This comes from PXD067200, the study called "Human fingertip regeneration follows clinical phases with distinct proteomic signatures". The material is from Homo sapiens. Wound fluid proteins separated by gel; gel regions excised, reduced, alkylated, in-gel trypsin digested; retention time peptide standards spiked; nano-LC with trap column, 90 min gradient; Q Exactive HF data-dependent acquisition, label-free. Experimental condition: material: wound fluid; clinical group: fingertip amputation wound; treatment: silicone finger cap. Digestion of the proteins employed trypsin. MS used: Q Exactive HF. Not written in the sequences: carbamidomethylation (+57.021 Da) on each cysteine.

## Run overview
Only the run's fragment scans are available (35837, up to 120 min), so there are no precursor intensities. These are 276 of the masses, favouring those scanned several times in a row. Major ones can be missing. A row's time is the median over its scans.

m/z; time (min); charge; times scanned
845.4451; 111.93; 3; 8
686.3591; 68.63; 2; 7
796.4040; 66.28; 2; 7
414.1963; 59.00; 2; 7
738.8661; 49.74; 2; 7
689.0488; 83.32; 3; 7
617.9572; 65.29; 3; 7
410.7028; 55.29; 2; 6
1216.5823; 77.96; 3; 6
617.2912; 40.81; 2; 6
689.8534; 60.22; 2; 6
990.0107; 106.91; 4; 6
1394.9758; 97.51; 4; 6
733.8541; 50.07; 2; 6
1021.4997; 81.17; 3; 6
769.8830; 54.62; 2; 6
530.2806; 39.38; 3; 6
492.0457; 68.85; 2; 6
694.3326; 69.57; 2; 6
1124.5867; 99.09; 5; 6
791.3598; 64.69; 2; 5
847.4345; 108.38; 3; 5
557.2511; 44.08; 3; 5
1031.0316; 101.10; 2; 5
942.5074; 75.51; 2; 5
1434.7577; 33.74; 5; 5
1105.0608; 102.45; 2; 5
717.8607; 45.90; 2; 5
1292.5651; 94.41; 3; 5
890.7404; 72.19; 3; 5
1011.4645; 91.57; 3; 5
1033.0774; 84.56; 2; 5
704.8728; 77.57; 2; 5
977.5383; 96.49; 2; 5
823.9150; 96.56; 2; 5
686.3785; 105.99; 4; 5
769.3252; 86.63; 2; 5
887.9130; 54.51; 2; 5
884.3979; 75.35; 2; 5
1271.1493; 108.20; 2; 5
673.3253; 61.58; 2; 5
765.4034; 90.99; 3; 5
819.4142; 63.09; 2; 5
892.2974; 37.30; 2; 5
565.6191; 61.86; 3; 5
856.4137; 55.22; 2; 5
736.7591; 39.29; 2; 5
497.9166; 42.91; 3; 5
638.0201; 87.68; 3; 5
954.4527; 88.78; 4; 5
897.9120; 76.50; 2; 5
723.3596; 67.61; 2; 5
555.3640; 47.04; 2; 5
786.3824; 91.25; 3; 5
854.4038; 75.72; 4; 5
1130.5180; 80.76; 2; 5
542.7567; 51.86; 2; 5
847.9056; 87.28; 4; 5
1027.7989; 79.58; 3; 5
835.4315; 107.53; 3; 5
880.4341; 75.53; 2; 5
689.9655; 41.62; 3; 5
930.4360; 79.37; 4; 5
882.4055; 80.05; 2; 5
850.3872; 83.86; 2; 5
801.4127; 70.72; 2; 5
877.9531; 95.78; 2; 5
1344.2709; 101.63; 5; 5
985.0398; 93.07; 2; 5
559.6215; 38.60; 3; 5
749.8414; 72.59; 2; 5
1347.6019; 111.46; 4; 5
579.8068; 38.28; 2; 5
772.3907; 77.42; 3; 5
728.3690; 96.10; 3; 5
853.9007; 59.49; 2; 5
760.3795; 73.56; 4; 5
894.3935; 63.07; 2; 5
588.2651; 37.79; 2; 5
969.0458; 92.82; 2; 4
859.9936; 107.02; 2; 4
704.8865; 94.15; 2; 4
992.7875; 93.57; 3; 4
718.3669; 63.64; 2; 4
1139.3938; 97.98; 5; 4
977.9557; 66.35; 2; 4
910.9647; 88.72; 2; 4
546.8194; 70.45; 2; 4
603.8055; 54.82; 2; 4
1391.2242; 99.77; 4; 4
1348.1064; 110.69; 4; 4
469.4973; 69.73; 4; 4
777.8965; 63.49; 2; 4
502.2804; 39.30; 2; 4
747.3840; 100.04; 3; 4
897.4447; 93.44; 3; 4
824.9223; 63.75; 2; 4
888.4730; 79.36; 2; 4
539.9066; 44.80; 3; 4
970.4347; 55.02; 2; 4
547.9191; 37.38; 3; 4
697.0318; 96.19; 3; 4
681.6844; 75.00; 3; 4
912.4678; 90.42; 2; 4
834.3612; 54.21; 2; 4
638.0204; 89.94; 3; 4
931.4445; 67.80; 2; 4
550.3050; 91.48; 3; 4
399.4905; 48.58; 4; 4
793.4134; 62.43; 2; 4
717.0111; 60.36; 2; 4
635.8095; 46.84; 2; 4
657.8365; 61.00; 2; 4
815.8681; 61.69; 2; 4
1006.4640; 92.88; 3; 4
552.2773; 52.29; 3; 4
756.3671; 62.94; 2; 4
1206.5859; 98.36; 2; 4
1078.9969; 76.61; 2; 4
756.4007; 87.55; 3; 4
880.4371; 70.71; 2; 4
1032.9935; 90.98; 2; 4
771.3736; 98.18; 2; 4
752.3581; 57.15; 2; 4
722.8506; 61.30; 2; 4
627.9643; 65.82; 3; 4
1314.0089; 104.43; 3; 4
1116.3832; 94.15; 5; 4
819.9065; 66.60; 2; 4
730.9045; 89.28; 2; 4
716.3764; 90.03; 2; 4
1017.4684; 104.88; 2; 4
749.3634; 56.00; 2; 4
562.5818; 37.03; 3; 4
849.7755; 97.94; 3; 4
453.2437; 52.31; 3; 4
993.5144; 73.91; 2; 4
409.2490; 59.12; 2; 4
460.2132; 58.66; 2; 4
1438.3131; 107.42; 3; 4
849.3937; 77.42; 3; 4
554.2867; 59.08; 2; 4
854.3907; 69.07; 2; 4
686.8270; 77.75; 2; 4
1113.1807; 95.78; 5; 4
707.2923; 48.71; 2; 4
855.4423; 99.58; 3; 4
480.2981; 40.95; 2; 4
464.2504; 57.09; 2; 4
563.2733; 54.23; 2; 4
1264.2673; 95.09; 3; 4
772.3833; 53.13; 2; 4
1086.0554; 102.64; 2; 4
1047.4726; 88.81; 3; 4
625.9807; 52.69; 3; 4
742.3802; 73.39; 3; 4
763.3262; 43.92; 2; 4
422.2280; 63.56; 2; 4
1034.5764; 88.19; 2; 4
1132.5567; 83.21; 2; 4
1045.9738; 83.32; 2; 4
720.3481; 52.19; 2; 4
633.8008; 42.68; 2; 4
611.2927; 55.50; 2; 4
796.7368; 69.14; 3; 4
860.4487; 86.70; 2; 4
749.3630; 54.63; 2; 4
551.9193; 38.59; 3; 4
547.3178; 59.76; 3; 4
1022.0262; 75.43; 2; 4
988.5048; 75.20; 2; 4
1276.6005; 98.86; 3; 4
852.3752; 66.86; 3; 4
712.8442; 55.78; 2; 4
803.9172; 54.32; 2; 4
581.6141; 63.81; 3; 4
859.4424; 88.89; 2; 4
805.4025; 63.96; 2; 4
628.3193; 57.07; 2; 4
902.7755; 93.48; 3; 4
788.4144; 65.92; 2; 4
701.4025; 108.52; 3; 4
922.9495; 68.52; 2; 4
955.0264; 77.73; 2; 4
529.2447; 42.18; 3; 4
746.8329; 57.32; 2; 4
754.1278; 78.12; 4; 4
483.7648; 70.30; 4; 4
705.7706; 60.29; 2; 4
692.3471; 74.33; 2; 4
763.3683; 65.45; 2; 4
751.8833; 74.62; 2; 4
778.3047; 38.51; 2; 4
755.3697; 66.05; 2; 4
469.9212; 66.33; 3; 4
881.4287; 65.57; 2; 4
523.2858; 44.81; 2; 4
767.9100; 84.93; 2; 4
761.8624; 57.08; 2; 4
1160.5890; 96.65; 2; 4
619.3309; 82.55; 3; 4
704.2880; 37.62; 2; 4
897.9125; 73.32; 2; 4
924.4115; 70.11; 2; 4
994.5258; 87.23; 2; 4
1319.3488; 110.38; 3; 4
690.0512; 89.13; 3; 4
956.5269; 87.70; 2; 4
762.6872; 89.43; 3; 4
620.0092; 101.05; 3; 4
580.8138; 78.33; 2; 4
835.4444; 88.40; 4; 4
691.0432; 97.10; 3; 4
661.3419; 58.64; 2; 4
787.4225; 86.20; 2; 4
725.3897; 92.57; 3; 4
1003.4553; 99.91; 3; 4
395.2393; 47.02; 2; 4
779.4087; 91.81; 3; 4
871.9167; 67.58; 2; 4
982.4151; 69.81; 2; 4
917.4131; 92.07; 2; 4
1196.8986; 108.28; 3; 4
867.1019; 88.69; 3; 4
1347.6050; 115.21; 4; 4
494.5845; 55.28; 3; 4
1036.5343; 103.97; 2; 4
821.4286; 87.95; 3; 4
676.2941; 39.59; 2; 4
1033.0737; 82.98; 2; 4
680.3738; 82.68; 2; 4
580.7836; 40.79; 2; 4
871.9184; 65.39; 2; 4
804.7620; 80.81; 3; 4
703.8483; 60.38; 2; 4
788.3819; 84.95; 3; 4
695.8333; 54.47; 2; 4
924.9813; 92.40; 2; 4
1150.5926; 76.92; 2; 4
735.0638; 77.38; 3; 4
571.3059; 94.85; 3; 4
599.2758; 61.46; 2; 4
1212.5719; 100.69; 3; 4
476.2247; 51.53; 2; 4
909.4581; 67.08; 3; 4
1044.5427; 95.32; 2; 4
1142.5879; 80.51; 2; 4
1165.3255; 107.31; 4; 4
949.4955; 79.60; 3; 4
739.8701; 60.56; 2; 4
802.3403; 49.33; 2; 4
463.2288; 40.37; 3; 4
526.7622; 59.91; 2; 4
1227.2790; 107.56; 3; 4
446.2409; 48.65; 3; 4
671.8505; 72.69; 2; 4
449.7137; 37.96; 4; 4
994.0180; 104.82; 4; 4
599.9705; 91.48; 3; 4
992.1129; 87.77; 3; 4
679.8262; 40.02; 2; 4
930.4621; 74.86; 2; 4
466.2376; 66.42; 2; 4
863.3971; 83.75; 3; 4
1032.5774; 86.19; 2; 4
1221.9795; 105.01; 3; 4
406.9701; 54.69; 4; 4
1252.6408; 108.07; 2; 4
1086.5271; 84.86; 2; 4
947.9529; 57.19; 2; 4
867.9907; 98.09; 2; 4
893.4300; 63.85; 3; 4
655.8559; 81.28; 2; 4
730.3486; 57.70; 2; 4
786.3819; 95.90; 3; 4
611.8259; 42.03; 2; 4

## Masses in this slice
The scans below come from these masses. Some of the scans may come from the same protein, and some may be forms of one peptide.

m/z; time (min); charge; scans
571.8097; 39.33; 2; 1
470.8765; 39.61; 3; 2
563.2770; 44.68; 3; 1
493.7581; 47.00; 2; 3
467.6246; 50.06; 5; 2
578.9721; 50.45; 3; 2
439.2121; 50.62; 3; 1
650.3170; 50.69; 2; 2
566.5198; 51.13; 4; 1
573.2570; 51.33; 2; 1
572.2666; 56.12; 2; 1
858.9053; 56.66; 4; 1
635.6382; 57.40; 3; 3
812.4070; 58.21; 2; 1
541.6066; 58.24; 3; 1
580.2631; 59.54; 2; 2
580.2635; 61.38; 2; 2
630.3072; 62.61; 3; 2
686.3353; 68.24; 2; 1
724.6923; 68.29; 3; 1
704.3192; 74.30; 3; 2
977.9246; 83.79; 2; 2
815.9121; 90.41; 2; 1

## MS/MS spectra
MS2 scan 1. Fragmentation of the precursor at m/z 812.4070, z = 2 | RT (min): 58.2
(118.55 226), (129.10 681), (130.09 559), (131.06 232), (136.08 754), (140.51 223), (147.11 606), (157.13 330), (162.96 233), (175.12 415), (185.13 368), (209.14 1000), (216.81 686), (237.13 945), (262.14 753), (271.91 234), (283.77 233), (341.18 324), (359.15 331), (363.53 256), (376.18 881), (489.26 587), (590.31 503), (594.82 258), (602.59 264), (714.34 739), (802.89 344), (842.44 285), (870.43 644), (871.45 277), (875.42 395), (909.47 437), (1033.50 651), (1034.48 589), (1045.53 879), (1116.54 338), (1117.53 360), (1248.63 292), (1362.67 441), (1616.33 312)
Plausible peptides:
#1 [Carbamyl]-LRTEGDGVYTLNDK 0.35
Marked peaks: a1 = 129.10; y1-NH3 = 130.09; imm(Y) = 136.08; y1 = 147.11; y2 = 262.14; y3-NH3 = 359.15; y3 = 376.18; y4 = 489.26; y5 = 590.31; y8 = 909.47; b9 = 1034.48; b10-H2O = 1117.53; b11 = 1248.63; b12 = 1362.67

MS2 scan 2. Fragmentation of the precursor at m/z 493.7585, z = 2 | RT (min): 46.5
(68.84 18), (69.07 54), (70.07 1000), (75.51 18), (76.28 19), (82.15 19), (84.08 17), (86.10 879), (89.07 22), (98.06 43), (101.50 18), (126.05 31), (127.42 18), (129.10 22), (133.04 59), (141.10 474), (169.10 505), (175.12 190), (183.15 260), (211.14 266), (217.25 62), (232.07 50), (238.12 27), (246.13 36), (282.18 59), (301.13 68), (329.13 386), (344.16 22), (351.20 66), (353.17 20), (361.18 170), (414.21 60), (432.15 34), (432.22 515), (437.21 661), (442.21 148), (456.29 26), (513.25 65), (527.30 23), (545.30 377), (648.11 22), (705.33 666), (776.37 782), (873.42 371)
Plausible peptides:
#1 IPACIAGER 0.99
Marked peaks: imm(P) = 70.07; imm(L/I) = 86.10; imm(C(cam)) = 133.04; int. PA-CO = 141.10; int. PA = 169.10; y1 = 175.12; a2 = 183.15; b2 = 211.14; int. AC = 232.07; b3 = 282.18; int. PAC = 329.13; y6++ = 353.17; y3 = 361.18; a4 = 414.21; y4 = 432.22; y8++ = 437.21; b4 = 442.21; int. PACIA = 513.25; y5 = 545.30; y6 = 705.33; y7 = 776.37; y8 = 873.42

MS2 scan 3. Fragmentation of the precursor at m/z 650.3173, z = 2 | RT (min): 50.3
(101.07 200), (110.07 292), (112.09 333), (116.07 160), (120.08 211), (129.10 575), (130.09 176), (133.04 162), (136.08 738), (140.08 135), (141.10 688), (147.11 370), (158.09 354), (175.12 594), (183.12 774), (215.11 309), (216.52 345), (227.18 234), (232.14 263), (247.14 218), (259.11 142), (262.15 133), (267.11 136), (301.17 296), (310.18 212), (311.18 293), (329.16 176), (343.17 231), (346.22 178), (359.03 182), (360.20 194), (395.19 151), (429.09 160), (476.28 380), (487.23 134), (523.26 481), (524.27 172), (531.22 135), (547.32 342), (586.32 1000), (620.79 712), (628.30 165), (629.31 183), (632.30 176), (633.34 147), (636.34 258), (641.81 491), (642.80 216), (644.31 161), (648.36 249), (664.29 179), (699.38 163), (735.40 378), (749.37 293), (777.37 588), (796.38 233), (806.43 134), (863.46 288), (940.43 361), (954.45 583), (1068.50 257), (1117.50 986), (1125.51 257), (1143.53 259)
Plausible peptides:
#1 [Delta:H(2)C(2)]-RYGTCIYQGR 0.90
Marked peaks: imm(Q) = 101.07; imm(R-NH3) = 112.09; imm(C(cam)) = 133.04; imm(Y) = 136.08; y1-NH3 = 158.09; y1 = 175.12; b1 = 183.12; y2-NH3 = 215.11; y2 = 232.14; b2-NH3 = 329.16; y3-NH3 = 343.17; y3 = 360.20; b4-NH3 = 487.23; y4 = 523.26; y5 = 636.34; precursor-NH3++ = 641.81; b5 = 664.29; a6 = 749.37; b6 = 777.37; y6 = 796.38; b7 = 940.43; y8 = 954.45; b8 = 1068.50; y9 = 1117.50; b9 = 1125.51

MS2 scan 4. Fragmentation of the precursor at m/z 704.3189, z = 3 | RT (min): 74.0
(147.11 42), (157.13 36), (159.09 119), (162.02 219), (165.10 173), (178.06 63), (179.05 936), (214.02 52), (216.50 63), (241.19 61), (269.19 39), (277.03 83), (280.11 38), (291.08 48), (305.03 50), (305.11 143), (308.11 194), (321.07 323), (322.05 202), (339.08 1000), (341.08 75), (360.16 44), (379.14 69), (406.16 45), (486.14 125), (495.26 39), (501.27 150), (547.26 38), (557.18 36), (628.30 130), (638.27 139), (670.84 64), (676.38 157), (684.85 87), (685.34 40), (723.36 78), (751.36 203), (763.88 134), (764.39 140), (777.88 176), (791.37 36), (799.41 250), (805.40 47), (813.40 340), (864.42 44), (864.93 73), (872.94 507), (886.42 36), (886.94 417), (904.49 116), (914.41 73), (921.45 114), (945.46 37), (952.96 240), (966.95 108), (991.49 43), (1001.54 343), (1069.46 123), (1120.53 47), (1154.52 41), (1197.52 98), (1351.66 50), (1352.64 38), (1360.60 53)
Plausible peptides:
#1 RYGTCIYQGRLWAFCC 0.99
Marked peaks: imm(W) = 159.09; y1 = 179.05; int. FC-CO = 280.11; int. FC = 308.11; y2-H2O = 321.07; y2 = 339.08; int. AFC = 379.14; y3 = 486.14; y4 = 557.18; b10++ = 628.30; b5 = 638.27; b11++ = 684.85; a6 = 723.36; b6 = 751.36; b12++ = 777.88; b13++ = 813.40; a7 = 886.42; b14++ = 886.94; b7 = 914.41; b15++ = 966.95; y8 = 1069.46; y9 = 1197.52; b11-NH3 = 1351.66; y10 = 1360.60

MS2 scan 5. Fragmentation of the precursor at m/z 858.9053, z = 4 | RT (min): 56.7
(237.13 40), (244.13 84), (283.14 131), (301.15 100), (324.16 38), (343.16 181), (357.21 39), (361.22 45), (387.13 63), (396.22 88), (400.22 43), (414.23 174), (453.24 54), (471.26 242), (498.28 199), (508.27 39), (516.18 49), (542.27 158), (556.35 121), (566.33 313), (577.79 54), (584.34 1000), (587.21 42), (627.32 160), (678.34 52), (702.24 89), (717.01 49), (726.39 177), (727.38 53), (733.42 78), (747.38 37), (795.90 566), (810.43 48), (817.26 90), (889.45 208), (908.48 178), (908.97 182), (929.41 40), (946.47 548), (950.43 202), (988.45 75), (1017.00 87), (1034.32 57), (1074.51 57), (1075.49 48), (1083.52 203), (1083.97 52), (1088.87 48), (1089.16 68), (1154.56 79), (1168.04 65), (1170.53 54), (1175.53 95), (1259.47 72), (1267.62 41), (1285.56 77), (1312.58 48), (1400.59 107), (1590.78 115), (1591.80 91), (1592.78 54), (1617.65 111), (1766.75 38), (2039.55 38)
Plausible peptides:
#1 AVGDKLPECEADDGCPKPPEIAHGYVEHSVR 0.99
Marked peaks: int. DK = 244.13; int. GDK = 301.15; int. PPE = 324.16; b4 = 343.16; int. DKL = 357.21; y3 = 361.22; int. PEC = 387.13; int. VGDK = 400.22; int. GDKL = 414.23; b5-H2O = 453.24; b5 = 471.26; y4 = 498.28; int. PPEIA = 508.27; y9++ = 542.27; a6 = 556.35; b6-H2O = 566.33; y10++ = 577.79; b6 = 584.34; int. PECEA = 587.21; y5 = 627.32; y18+++ = 678.34; int. PECEAD = 702.24; y6 = 726.39; y13++ = 747.38; y14++ = 795.90; b8 = 810.43; y7 = 889.45; y16++ = 908.48; y8 = 946.47; y25+++ = 950.43; y18++ = 1017.00; y19++ = 1074.51; y9 = 1083.52; y10 = 1154.56; b11 = 1170.53; b22++ = 1175.53; b12 = 1285.56; b13 = 1400.59; y14 = 1590.78; b15 = 1617.65

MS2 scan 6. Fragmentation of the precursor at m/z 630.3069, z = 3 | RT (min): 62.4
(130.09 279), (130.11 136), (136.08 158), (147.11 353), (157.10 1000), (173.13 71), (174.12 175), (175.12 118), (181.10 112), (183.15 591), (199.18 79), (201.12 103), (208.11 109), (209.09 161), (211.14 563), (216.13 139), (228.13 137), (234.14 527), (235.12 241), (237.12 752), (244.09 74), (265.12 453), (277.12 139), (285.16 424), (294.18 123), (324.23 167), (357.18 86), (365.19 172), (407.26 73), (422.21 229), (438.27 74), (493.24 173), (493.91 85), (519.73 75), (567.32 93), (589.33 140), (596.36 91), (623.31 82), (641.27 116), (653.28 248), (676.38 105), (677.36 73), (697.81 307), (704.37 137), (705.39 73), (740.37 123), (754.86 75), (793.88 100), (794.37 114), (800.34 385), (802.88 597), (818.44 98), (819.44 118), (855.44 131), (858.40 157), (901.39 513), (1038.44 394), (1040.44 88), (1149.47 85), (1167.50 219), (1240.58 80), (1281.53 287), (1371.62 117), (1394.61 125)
Plausible peptides:
#1 GVQPILNEHTFCAGMSK 0.99
Marked peaks: y1-NH3 = 130.09; y1 = 147.11; b2 = 157.10; int. PI-CO = 183.15; int. PI = 211.14; y2-H2O = 216.13; int. VQ = 228.13; y2 = 234.14; int. NE = 244.09; b3 = 285.16; int. PIL = 324.23; y3 = 365.19; y4 = 422.21; int. VQPI = 438.27; y5 = 493.24; y9++ = 519.73; int. PILNE = 567.32; y11++ = 641.27; y6 = 653.28; y12++ = 697.81; int. PILNEH = 704.37; b7-NH3 = 705.39; y14-H2O++ = 793.88; y14-NH3++ = 794.37; y7 = 800.34; y14++ = 802.88; y15-NH3++ = 858.40; y8 = 901.39; y9 = 1038.44; y10-H2O = 1149.47; y10 = 1167.50; y11 = 1281.53; y12 = 1394.61

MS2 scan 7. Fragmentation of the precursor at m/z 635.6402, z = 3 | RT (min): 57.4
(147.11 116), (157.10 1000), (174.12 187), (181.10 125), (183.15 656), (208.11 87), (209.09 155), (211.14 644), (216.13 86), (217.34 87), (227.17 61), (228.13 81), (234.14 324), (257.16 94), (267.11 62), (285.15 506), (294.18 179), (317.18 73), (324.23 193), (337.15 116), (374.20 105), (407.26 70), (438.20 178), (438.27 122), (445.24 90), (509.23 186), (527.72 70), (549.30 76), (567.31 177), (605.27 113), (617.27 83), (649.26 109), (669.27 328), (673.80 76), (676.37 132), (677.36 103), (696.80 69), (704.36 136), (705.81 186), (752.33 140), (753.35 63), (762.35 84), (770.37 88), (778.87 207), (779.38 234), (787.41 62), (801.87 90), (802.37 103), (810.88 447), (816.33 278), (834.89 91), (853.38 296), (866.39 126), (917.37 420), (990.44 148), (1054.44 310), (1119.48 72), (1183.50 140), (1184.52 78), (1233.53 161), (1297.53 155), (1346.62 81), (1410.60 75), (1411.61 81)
Relative to scan 6, the neutral mass is about 16.00 Da heavier. Shared peaks include that scan's b2, b3, y1 and y2. Shifted by that mass: that scan's y4 to 438.20, y5 to 509.23, y6 to 669.27, y7 to 816.33, y8 to 917.37.
Plausible peptides:
#1 GVQPILNEHTFCAGM[Oxidation]SK 0.99
Marked peaks: y1 = 147.11; b2 = 157.10; int. PI-CO = 183.15; int. PI = 211.14; y2-H2O = 216.13; int. IL = 227.17; int. VQ = 228.13; y2 = 234.14; a3 = 257.16; int. EH = 267.11; b3 = 285.15; y3-CH4SO = 317.18; int. PIL = 324.23; y4-CH4SO = 374.20; y4 = 438.20; int. VQPI = 438.27; y5-CH4SO = 445.24; y5 = 509.23; y9++ = 527.72; int. PILNE = 567.31; y6-CH4SO = 605.27; y11-CH4SO++ = 617.27; y11++ = 649.26; y6 = 669.27; y12-CH4SO++ = 673.80; y12-H2O++ = 696.80; int. PILNEH = 704.36; y12++ = 705.81; y7-CH4SO = 752.33; y13-H2O++ = 753.35; y13++ = 762.35; y14-CH4SO++ = 778.87; y14-CH4SO++ 13C = 779.38; y14-H2O++ = 801.87; y14-NH3++ = 802.37; y14++ = 810.88; y7 = 816.33; y8-CH4SO = 853.38; y15-NH3++ = 866.39; y8 = 917.37; y9-CH4SO = 990.44; y9 = 1054.44; y10-CH4SO = 1119.48; y11-CH4SO = 1233.53; y11 = 1297.53; y12-CH4SO = 1346.62; y12 = 1410.60; y12 13C = 1411.61

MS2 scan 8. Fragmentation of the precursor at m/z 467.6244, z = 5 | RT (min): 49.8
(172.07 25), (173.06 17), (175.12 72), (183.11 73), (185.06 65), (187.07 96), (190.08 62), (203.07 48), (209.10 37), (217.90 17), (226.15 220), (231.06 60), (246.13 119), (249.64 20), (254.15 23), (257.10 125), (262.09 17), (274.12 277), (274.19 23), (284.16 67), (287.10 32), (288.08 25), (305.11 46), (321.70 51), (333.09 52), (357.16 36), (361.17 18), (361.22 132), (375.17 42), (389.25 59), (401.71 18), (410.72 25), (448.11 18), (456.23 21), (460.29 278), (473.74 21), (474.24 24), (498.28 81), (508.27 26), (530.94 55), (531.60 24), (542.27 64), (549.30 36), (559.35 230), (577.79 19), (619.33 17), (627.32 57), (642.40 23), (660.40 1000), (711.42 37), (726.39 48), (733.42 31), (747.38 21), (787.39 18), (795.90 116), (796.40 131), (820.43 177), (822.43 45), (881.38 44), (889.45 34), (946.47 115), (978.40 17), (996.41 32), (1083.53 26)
Against scan 5, the neutral mass is about 1098.51 Da lighter. Recurring here: scan 5's y6, y7, y8, y9, y9++, y10++, y13++ and y14++.
Plausible peptides:
#1 ADDGCPKPPEIAHGYVEHSVR 0.99
Marked peaks: y1 = 175.12; b2 = 187.07; y4++ = 249.64; y2 = 274.19; int. DDG = 288.08; int. DGC = 333.09; y3 = 361.22; int. DDGC = 448.11; y8++ = 473.74; y8++ 13C = 474.24; y4 = 498.28; int. PPEIA = 508.27; y14+++ = 530.94; y9++ = 542.27; int. PKPPE = 549.30; y10++ = 577.79; y5 = 627.32; y6 = 726.39; y13++ = 747.38; y14-NH3++ = 787.39; y14++ = 795.90; y14++ 13C = 796.40; y7 = 889.45; y8 = 946.47; y9 = 1083.53

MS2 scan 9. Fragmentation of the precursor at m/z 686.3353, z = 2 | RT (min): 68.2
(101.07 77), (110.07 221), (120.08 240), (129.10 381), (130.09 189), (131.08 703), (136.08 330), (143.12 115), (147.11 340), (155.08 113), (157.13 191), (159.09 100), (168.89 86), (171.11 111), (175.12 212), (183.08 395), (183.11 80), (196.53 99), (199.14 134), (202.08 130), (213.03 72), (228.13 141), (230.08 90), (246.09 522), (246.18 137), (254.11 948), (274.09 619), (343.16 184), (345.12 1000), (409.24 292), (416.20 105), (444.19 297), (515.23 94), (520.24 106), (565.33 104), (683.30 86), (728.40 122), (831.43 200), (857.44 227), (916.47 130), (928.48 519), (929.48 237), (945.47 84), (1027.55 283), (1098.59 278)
Plausible peptides:
#1 [Delta:H(2)C(2)]-SCAVAEYGVYVK 0.85
Marked peaks: y1-H2O = 129.10; y1-NH3 = 130.09; imm(Y) = 136.08; int. AV-CO = 143.12; y1 = 147.11; int. AV = 171.11; a2 = 246.09; y2 = 246.18; b2 = 274.09; b3 = 345.12; y3 = 409.24; a4 = 416.20; b4 = 444.19; b5 = 515.23; y5 = 565.33; y6 = 728.40; y7 = 857.44; y8 = 928.48; y9 = 1027.55; y10 = 1098.59

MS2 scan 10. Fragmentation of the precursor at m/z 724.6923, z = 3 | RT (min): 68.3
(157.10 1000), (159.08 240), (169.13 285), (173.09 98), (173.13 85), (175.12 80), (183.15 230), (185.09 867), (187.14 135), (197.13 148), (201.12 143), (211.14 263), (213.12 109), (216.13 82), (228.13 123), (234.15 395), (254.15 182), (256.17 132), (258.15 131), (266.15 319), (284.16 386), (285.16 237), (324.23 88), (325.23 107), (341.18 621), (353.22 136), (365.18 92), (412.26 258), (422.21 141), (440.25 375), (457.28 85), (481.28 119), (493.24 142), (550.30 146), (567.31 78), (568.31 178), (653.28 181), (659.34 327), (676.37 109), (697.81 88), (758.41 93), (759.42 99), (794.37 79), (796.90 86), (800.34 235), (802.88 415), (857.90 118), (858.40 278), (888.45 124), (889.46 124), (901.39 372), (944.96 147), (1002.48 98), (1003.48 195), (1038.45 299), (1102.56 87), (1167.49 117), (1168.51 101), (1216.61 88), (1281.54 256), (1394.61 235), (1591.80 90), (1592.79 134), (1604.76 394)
Against scan 6, this peptide measures about 283.16 Da heavier. Shared peaks include scan 6's y7, y8, y9, y10, y11, y12, y12++ and y14++. Shifted by that mass: scan 6's b2 to 440.25 (b5 here), b3 to 568.31 (b6 here).
Plausible peptides:
#1 SPVGVQPILNEHTFCAGMSK 0.99
Marked peaks: a2 = 157.10; int. PV-CO = 169.13; int. PI-CO = 183.15; b2 = 185.09; int. PV = 197.13; int. PI = 211.14; y2-H2O = 216.13; int. VQ = 228.13; y2 = 234.15; int. PVG = 254.15; a3 = 256.17; b3-H2O = 266.15; b3 = 284.16; int. GVQ = 285.16; int. PIL = 324.23; b4 = 341.18; int. PVGV = 353.22; y3 = 365.18; y4 = 422.21; b5 = 440.25; int. PVGVQ = 481.28; y5 = 493.24; b6-H2O = 550.30; int. PILNE = 567.31; b6 = 568.31; y6 = 653.28; y12++ = 697.81; y14-NH3++ = 794.37; y7 = 800.34; y14++ = 802.88; y15-H2O++ = 857.90; y15-NH3++ = 858.40; y8 = 901.39; y17++ = 944.96; y9 = 1038.45; y10 = 1167.49; y11 = 1281.54; y12 = 1394.61; y14 = 1604.76

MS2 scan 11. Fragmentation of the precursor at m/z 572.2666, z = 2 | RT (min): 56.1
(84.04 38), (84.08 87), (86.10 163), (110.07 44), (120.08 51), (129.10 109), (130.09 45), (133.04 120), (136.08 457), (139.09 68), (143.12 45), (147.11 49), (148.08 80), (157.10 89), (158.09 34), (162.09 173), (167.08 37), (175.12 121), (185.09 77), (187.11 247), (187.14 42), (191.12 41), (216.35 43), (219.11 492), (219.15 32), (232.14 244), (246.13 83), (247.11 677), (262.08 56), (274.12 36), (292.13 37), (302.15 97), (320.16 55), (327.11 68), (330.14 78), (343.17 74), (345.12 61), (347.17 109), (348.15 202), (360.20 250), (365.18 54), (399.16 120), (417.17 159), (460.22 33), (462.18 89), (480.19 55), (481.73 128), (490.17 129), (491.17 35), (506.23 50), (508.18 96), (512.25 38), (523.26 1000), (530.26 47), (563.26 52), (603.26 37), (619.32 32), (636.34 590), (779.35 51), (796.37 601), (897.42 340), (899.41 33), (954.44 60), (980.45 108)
Against scan 3, the neutral mass is about 156.10 Da lighter. Recurring here: scan 3's y1, y2, y3, y4, y5, y6 and y8. Moved by the same mass: that scan's b5 to 508.18 (b4 here).
Plausible peptides:
#1 [Delta:H(2)C(2)]-YGTCIYQGR 0.90
Marked peaks: imm(Q-NH3) = 84.04; imm(L/I) = 86.10; imm(C(cam)) = 133.04; imm(Y) = 136.08; y1-NH3 = 158.09; a1 = 162.09; y1 = 175.12; a2 = 219.11; y2 = 232.14; int. CI-CO = 246.13; b2 = 247.11; int. TC = 262.08; int. CI = 274.12; int. YQ = 292.13; a3 = 320.16; b3-H2O = 330.14; y3-NH3 = 343.17; b3 = 348.15; y3 = 360.20; a4 = 480.19; b4-H2O = 490.17; y4-NH3 = 506.23; b4 = 508.18; y4 = 523.26; precursor-H2O++ = 563.26; b5-H2O = 603.26; y5-NH3 = 619.32; y5 = 636.34; y6-NH3 = 779.35; y6 = 796.37; y7 = 897.42; y8 = 954.44

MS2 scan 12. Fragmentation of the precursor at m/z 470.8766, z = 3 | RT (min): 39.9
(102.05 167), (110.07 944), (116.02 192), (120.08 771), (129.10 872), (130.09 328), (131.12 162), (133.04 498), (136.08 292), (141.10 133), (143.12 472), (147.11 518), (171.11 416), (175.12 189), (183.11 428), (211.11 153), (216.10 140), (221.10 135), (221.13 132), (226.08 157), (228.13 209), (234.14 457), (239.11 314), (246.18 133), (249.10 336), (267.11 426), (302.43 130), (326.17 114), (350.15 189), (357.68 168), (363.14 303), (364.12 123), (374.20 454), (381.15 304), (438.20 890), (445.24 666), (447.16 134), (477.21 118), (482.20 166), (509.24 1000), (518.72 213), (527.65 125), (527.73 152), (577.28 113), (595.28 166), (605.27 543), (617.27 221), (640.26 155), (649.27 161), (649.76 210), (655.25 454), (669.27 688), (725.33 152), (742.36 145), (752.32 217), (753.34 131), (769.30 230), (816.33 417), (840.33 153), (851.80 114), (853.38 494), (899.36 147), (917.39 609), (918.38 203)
Relative to scan 7, this peptide measures about 494.29 Da lighter. Recurring here: that scan's y2, y4, y5, y6, y7, y8, y9++ and y11++.
Plausible peptides:
#1 LNEHTFCAGM[Oxidation]SK 0.99
Marked peaks: imm(E) = 102.05; imm(H) = 110.07; imm(F) = 120.08; y1-H2O = 129.10; y1-NH3 = 130.09; imm(C(cam)) = 133.04; y1 = 147.11; b2-NH3 = 211.11; int. HT-H2O = 221.10; b2 = 228.13; y2 = 234.14; int. HT = 239.11; int. EH-H2O = 249.10; int. EH = 267.11; int. NEH-H2O = 363.14; y4-CH4SO = 374.20; int. NEH = 381.15; y4 = 438.20; y5-CH4SO = 445.24; b4-NH3 = 477.21; int. NEHT = 482.20; y5 = 509.24; y9-H2O++ = 518.72; y9++ = 527.73; b5-H2O = 577.28; b5 = 595.28; y6-CH4SO = 605.27; y11-CH4SO++ = 617.27; y11-H2O++ = 640.26; y11++ = 649.27; y6 = 669.27; b6-NH3 = 725.33; b6 = 742.36; y7 = 816.33; y8-CH4SO = 853.38; y8-H2O = 899.36; y8 = 917.39

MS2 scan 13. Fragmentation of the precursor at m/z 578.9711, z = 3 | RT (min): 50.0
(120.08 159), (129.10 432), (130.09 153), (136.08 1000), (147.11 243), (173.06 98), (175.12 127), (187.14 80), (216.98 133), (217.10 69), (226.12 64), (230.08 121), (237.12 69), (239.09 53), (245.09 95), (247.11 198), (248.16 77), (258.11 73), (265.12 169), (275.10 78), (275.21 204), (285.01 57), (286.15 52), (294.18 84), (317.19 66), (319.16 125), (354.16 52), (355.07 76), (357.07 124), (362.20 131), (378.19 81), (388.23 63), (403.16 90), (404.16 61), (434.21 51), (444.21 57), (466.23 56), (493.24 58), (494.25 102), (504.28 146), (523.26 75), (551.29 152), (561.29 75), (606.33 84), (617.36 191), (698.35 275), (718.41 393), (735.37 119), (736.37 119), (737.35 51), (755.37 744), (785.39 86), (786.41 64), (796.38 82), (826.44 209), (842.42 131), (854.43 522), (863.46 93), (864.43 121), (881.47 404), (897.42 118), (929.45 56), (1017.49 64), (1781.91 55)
Plausible peptides:
#1 [Delta:H(2)C(2)]-LRTEGDGVYTLNDKK 0.80
Marked peaks: y1-H2O = 129.10; y1-NH3 = 130.09; imm(Y) = 136.08; y1 = 147.11; int. GD = 173.06; int. ND = 230.08; int. YT-CO = 237.12; int. YT-H2O = 247.11; int. YT = 265.12; y2 = 275.21; b7++ = 378.19; int. TLND = 444.21; y4 = 504.28; y5 = 617.36; b6 = 698.35; y6 = 718.41; b7-H2O = 737.35; b7 = 755.37; a8 = 826.44; b8 = 854.43; y7-H2O = 863.46; y7-NH3 = 864.43; y7 = 881.47; b9 = 1017.49

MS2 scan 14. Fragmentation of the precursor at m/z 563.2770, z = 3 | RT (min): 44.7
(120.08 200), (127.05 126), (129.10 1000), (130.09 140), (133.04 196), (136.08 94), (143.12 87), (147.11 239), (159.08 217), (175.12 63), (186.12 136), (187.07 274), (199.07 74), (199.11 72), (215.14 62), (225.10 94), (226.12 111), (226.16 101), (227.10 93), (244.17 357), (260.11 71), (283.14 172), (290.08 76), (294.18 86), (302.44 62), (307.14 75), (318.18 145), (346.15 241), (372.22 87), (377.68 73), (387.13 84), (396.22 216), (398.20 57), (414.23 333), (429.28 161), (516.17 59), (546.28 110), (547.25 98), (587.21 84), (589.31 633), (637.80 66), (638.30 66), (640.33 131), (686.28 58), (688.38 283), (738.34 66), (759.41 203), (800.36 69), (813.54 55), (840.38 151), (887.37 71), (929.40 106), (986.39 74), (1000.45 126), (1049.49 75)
Plausible peptides:
#1 GDKLPECEAVCGKPK 0.99
Marked peaks: y1-H2O = 129.10; y1-NH3 = 130.09; imm(C(cam)) = 133.04; y1 = 147.11; int. GK = 186.12; b4-NH3++ = 199.11; y4++ = 215.14; y2-H2O = 226.16; int. PE = 227.10; y2 = 244.17; int. VC = 260.11; b3-H2O = 283.14; int. EC = 290.08; int. CGK = 346.15; int. PEC = 387.13; b4-H2O = 396.22; b4 = 414.23; y4 = 429.28; int. PECE = 516.17; int. PECEA = 587.21; y5 = 589.31; y11++ = 637.80; y11++ 13C = 638.30; b6 = 640.33; int. PECEAV = 686.28; y6 = 688.38; y7 = 759.41; b7 = 800.36; b8 = 929.40; b9 = 1000.45

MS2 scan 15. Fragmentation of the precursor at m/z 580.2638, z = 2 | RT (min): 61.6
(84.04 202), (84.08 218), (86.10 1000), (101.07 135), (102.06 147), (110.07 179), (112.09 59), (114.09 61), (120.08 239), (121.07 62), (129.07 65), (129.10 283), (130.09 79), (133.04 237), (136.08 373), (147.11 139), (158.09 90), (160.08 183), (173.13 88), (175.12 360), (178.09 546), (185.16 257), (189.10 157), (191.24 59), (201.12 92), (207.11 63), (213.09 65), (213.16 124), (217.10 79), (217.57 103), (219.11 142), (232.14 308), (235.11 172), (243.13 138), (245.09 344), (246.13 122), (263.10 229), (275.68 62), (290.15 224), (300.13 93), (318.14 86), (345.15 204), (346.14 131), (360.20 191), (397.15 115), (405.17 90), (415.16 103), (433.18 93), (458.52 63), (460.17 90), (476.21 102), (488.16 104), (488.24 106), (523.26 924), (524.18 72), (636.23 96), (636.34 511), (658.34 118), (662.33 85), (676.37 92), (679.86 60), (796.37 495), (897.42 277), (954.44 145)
Relative to scan 11, the neutral mass is about 15.99 Da heavier. The peaks in common include that scan's y1, y2, y3, y4, y5, y6, y7 and y8. Moved by the same mass: scan 11's b2 to 263.10, b4 to 524.18.
Plausible peptides:
#1 [Acetyl]-YGTCIYQGR 0.90
Marked peaks: imm(Q-NH3) = 84.04; imm(L/I) = 86.10; imm(Q) = 101.07; imm(R-NH3) = 112.09; imm(C(cam)) = 133.04; imm(Y) = 136.08; y1-NH3 = 158.09; y1 = 175.12; a1 = 178.09; y2 = 232.14; a2 = 235.11; b2-H2O = 245.09; b2 = 263.10; b3-H2O = 346.14; y3 = 360.20; y4 = 523.26; b4 = 524.18; y5 = 636.34; y6 = 796.37; y7 = 897.42; y8 = 954.44

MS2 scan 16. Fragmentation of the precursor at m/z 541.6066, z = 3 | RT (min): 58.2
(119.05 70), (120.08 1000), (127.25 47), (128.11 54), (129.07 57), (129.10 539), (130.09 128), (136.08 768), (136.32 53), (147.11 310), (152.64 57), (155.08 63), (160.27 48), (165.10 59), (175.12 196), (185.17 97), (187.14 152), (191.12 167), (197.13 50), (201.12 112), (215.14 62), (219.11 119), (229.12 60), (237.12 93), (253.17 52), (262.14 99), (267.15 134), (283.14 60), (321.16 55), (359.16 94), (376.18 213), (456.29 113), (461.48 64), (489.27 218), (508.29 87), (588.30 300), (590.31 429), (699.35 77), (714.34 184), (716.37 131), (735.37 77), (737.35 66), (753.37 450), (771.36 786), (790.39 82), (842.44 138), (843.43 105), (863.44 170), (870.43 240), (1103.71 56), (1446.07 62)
Plausible peptides:
#1 [Acetyl]-LRTEGDGVYTLNDK 0.35
Marked peaks: a1 = 128.11; y1-H2O = 129.10; y1-NH3 = 130.09; imm(Y) = 136.08; y1 = 147.11; int. TL-CO = 187.14; int. TL-H2O = 197.13; int. TL = 215.14; y2 = 262.14; y3-NH3 = 359.16; y3 = 376.18; y4 = 489.27; y5 = 590.31; b6 = 714.34; y6-H2O = 735.37; y6 = 753.37; b7 = 771.36; a8 = 842.44; b8 = 870.43

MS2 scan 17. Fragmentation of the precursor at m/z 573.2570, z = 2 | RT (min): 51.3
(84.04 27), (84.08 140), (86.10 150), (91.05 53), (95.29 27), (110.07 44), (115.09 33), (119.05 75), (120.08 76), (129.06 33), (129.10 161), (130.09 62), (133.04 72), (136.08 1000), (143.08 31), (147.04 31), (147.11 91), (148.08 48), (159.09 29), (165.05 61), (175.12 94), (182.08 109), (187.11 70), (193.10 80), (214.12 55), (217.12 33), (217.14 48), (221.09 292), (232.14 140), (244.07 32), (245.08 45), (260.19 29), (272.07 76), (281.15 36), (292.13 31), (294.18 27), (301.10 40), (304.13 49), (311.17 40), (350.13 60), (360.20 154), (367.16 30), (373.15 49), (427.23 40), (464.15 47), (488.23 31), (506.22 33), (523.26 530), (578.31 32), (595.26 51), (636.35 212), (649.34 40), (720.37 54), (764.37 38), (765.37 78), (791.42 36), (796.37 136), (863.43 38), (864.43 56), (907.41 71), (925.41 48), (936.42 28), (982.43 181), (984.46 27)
Compared with scan 11, the neutral mass is about 1.98 Da heavier. Recurring here: scan 11's y1, y2, y3, y4, y5 and y6. Moved by the same mass: scan 11's b3 to 350.13.
Plausible peptides:
#1 YGT[Formyl]CIYQGR 0.90
Marked peaks: imm(Q-NH3) = 84.04; imm(L/I) = 86.10; imm(C(cam)) = 133.04; imm(Y) = 136.08; y1 = 175.12; a2 = 193.10; b2 = 221.09; y2 = 232.14; int. YQ = 292.13; b3 = 350.13; y3 = 360.20; y4 = 523.26; y5 = 636.35; y6 = 796.37; y7-H2O = 907.41; y7 = 925.41; y8 = 982.43

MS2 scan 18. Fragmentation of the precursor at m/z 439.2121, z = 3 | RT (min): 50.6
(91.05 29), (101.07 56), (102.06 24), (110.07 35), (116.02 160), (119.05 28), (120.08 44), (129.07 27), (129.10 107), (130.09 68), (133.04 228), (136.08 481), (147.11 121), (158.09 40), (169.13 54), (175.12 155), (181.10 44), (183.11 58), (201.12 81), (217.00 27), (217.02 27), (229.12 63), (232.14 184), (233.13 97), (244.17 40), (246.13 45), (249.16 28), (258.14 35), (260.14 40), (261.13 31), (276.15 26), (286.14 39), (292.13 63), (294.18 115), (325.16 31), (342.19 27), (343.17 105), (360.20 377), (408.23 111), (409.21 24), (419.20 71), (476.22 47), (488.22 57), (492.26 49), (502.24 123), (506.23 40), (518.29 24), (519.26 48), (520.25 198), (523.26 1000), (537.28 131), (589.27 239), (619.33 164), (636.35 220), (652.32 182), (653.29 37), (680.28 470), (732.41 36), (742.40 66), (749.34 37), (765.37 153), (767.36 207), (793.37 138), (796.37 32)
Compared with scan 15, the neutral mass is about 156.10 Da heavier. Shared peaks include that scan's y1, y2, y3, y4, y5 and y6. Shifted by that mass: scan 15's b2 to 419.20 (b3 here), b4 to 680.28 (b5 here).
Plausible peptides:
#1 [Acetyl]-RYGTCIYQGR 0.85
Marked peaks: imm(Q) = 101.07; imm(C(cam)) = 133.04; imm(Y) = 136.08; y1-NH3 = 158.09; y1 = 175.12; y2 = 232.14; int. YQ = 292.13; y3-H2O = 342.19; y3-NH3 = 343.17; y3 = 360.20; b3 = 419.20; a4 = 492.26; b4-H2O = 502.24; y4-NH3 = 506.23; b4 = 520.25; y4 = 523.26; y5-NH3 = 619.33; y5 = 636.35; b5 = 680.28; a6 = 765.37; b6 = 793.37; y6 = 796.37

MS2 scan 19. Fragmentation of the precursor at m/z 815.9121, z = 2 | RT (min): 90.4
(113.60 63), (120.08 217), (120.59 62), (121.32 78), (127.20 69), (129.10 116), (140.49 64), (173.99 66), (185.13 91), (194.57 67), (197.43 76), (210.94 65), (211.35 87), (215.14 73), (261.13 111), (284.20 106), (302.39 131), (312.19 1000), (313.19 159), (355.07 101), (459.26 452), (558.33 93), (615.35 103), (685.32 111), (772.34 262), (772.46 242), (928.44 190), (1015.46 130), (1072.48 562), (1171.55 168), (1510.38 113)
Plausible peptides:
#1 AIVEDDEKDGDKIAI 0.90
Marked peaks: b2 = 185.13; b3 = 284.20; b7 = 772.34; b9 = 1015.46; b10 = 1072.48

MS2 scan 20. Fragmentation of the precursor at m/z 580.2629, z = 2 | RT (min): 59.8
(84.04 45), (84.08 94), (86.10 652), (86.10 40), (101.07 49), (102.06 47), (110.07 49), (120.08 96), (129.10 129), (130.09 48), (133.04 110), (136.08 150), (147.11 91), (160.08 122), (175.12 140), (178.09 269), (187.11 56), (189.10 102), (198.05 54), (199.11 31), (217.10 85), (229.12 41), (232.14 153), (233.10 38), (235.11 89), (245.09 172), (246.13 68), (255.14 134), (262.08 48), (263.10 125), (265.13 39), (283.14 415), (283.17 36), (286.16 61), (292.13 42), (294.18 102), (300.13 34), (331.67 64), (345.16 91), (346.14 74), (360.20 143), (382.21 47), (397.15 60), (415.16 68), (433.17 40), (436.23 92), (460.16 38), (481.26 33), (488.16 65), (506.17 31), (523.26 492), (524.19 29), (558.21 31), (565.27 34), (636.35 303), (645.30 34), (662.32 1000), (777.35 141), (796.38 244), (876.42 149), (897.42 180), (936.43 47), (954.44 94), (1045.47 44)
Same precursor as scan 15, but 2 min earlier. The peaks in common include scan 15's y1, y2, y3, y4, y5, y6, y7 and y8.
Plausible peptides:
#1 [Acetyl]-YGTCIYQGR 0.85
Marked peaks: imm(Q-NH3) = 84.04; imm(L/I) = 86.10; imm(Q) = 101.07; imm(C(cam)) = 133.04; imm(Y) = 136.08; y1 = 175.12; a1 = 178.09; y2 = 232.14; a2 = 235.11; b2-H2O = 245.09; int. TC = 262.08; b2 = 263.10; int. YQ = 292.13; b3-H2O = 346.14; y3 = 360.20; b4-H2O = 506.17; y4 = 523.26; y5 = 636.35; y6 = 796.38; y7 = 897.42; y8-H2O = 936.43; y8 = 954.44

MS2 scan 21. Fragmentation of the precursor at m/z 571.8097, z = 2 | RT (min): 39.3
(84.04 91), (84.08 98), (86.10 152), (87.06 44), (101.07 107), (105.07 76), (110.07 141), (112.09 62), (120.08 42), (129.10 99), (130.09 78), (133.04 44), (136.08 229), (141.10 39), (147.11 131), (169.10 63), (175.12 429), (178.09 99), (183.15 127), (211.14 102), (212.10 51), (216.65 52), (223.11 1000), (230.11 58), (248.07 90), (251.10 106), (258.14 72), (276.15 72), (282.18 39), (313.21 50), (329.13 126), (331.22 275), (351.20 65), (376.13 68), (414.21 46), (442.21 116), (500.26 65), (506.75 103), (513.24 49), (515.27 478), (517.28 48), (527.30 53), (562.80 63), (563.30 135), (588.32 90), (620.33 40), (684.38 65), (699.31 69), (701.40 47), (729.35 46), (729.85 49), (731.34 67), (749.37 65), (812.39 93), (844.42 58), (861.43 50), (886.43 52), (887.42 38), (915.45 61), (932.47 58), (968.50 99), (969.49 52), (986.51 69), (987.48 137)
Compared with scan 2, the neutral mass is about 156.10 Da heavier. Recurring here: that scan's b2, b3, b4 and y1. Moved by the same mass: that scan's y3 to 517.28 (y4 here), y4 to 588.32 (y5 here), y5 to 701.40 (y6 here), y6 to 861.43 (y7 here), y7 to 932.47 (y8 here).
Plausible peptides:
#1 IPACIAGERR 0.99
Marked peaks: imm(E-H2O) = 84.04; imm(L/I) = 86.10; imm(R-NH3) = 112.09; imm(C(cam)) = 133.04; int. PA-CO = 141.10; int. PA = 169.10; y1 = 175.12; a2 = 183.15; b2 = 211.14; b3 = 282.18; y2-H2O = 313.21; int. PAC = 329.13; y2 = 331.22; y6++ = 351.20; int. AGER = 414.21; b4 = 442.21; y4-NH3 = 500.26; y9-NH3++ = 506.75; int. PACIA = 513.24; y9++ = 515.27; y4 = 517.28; precursor-H2O++ = 562.80; precursor-NH3++ = 563.30; y5 = 588.32; y6-NH3 = 684.38; y6 = 701.40; b8 = 812.39; y7-NH3 = 844.42; y7 = 861.43; y8-NH3 = 915.45; y8 = 932.47; b9 = 968.50

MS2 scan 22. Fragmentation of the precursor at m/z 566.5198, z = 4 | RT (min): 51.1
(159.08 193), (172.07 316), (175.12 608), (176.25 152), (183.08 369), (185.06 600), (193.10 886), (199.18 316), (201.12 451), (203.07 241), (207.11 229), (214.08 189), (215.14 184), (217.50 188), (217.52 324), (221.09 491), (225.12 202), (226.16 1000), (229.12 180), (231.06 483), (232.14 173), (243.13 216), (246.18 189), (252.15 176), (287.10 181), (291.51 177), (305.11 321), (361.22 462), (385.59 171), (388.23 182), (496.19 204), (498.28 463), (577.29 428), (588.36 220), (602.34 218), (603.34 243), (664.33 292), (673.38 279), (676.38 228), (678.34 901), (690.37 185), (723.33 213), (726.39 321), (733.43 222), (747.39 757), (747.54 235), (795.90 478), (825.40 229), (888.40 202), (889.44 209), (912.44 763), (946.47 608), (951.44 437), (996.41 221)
Against scan 8, this peptide measures about 71.04 Da lighter. Shared peaks include that scan's y1, y3, y4, y6, y7, y8 and y14++.
Plausible peptides:
#1 DDGCPKPPEIAHGYVEHSVR 0.90
Marked peaks: y1 = 175.12; a2 = 203.07; b2 = 231.06; y3 = 361.22; y4 = 498.28; y18+++ = 678.34; y6 = 726.39; y14++ = 795.90; y7 = 889.44; y8 = 946.47; b9 = 996.41

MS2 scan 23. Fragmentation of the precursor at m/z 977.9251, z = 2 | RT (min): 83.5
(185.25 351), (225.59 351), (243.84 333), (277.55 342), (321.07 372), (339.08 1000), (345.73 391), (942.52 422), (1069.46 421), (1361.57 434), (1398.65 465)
Plausible peptides:
#1 YGTCIYQGRLWAFCC 0.60
Marked peaks: y2-H2O = 321.07; y2 = 339.08; y8 = 1069.46; b11 = 1398.65

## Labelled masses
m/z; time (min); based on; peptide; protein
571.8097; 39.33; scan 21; IPACIAGERR; DEFA3 (or a close relative)
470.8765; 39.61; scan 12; LNEHTFCAGM[Oxidation]SK; HP
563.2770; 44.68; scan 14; GDKLPECEAVCGKPK; HP (or a close relative)
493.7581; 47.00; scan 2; IPACIAGER; DEFA3 (or a close relative)
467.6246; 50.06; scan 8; ADDGCPKPPEIAHGYVEHSVR; HP
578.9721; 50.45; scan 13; [Delta:H(2)C(2)]-LRTEGDGVYTLNDKK (uncertain); HP (or a close relative), if the peptide is right
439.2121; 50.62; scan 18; [Acetyl]-RYGTCIYQGR; DEFA3 (or a close relative)
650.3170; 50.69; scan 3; [Delta:H(2)C(2)]-RYGTCIYQGR; DEFA3 (or a close relative)
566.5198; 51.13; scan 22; DDGCPKPPEIAHGYVEHSVR; HP
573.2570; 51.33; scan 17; YGT[Formyl]CIYQGR; DEFA3 (or a close relative)
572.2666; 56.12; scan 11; [Delta:H(2)C(2)]-YGTCIYQGR; DEFA3 (or a close relative)
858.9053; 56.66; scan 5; AVGDKLPECEADDGCPKPPEIAHGYVEHSVR; HP
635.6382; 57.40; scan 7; GVQPILNEHTFCAGM[Oxidation]SK; HP
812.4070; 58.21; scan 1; [Carbamyl]-LRTEGDGVYTLNDK (only a guess); HP (or a close relative), if the peptide is right
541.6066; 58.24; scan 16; [Acetyl]-LRTEGDGVYTLNDK (only a guess); HP (or a close relative), if the peptide is right
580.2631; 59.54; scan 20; [Acetyl]-YGTCIYQGR; DEFA3 (or a close relative)
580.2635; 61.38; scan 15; [Acetyl]-YGTCIYQGR; DEFA3 (or a close relative)
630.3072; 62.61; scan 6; GVQPILNEHTFCAGMSK; HP
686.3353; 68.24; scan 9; [Delta:H(2)C(2)]-SCAVAEYGVYVK; HP (or a close relative)
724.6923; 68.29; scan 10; SPVGVQPILNEHTFCAGMSK; HP
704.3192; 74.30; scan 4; RYGTCIYQGRLWAFCC; DEFA3 (or a close relative)
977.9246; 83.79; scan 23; YGTCIYQGRLWAFCC (uncertain); DEFA3 (or a close relative), if the peptide is right
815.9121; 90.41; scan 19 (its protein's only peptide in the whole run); AIVEDDEKDGDKIAI; PPP1R17 (rests on one peptide)

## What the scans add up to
- Scans 2, 3, 4, 11, 15, 17, 18, 20 and 21: 5 peptides of Neutrophil defensin 3 (DEFA3, P59666). These scans cover residues 70-94 of its 94 residues. Each could also come from a close relative. Scan 23 may belong here too.
- Scans 5, 6, 7, 8, 9, 10, 12, 14 and 22: 8 peptides of Haptoglobin (HP, P00738). These scans cover residues 29-49, 78-108, 139-153, 326-345 and 380-391 of its 406 residues. 2 of the peptides could also come from a close relative. Scans 1, 13 and 16 may belong here too.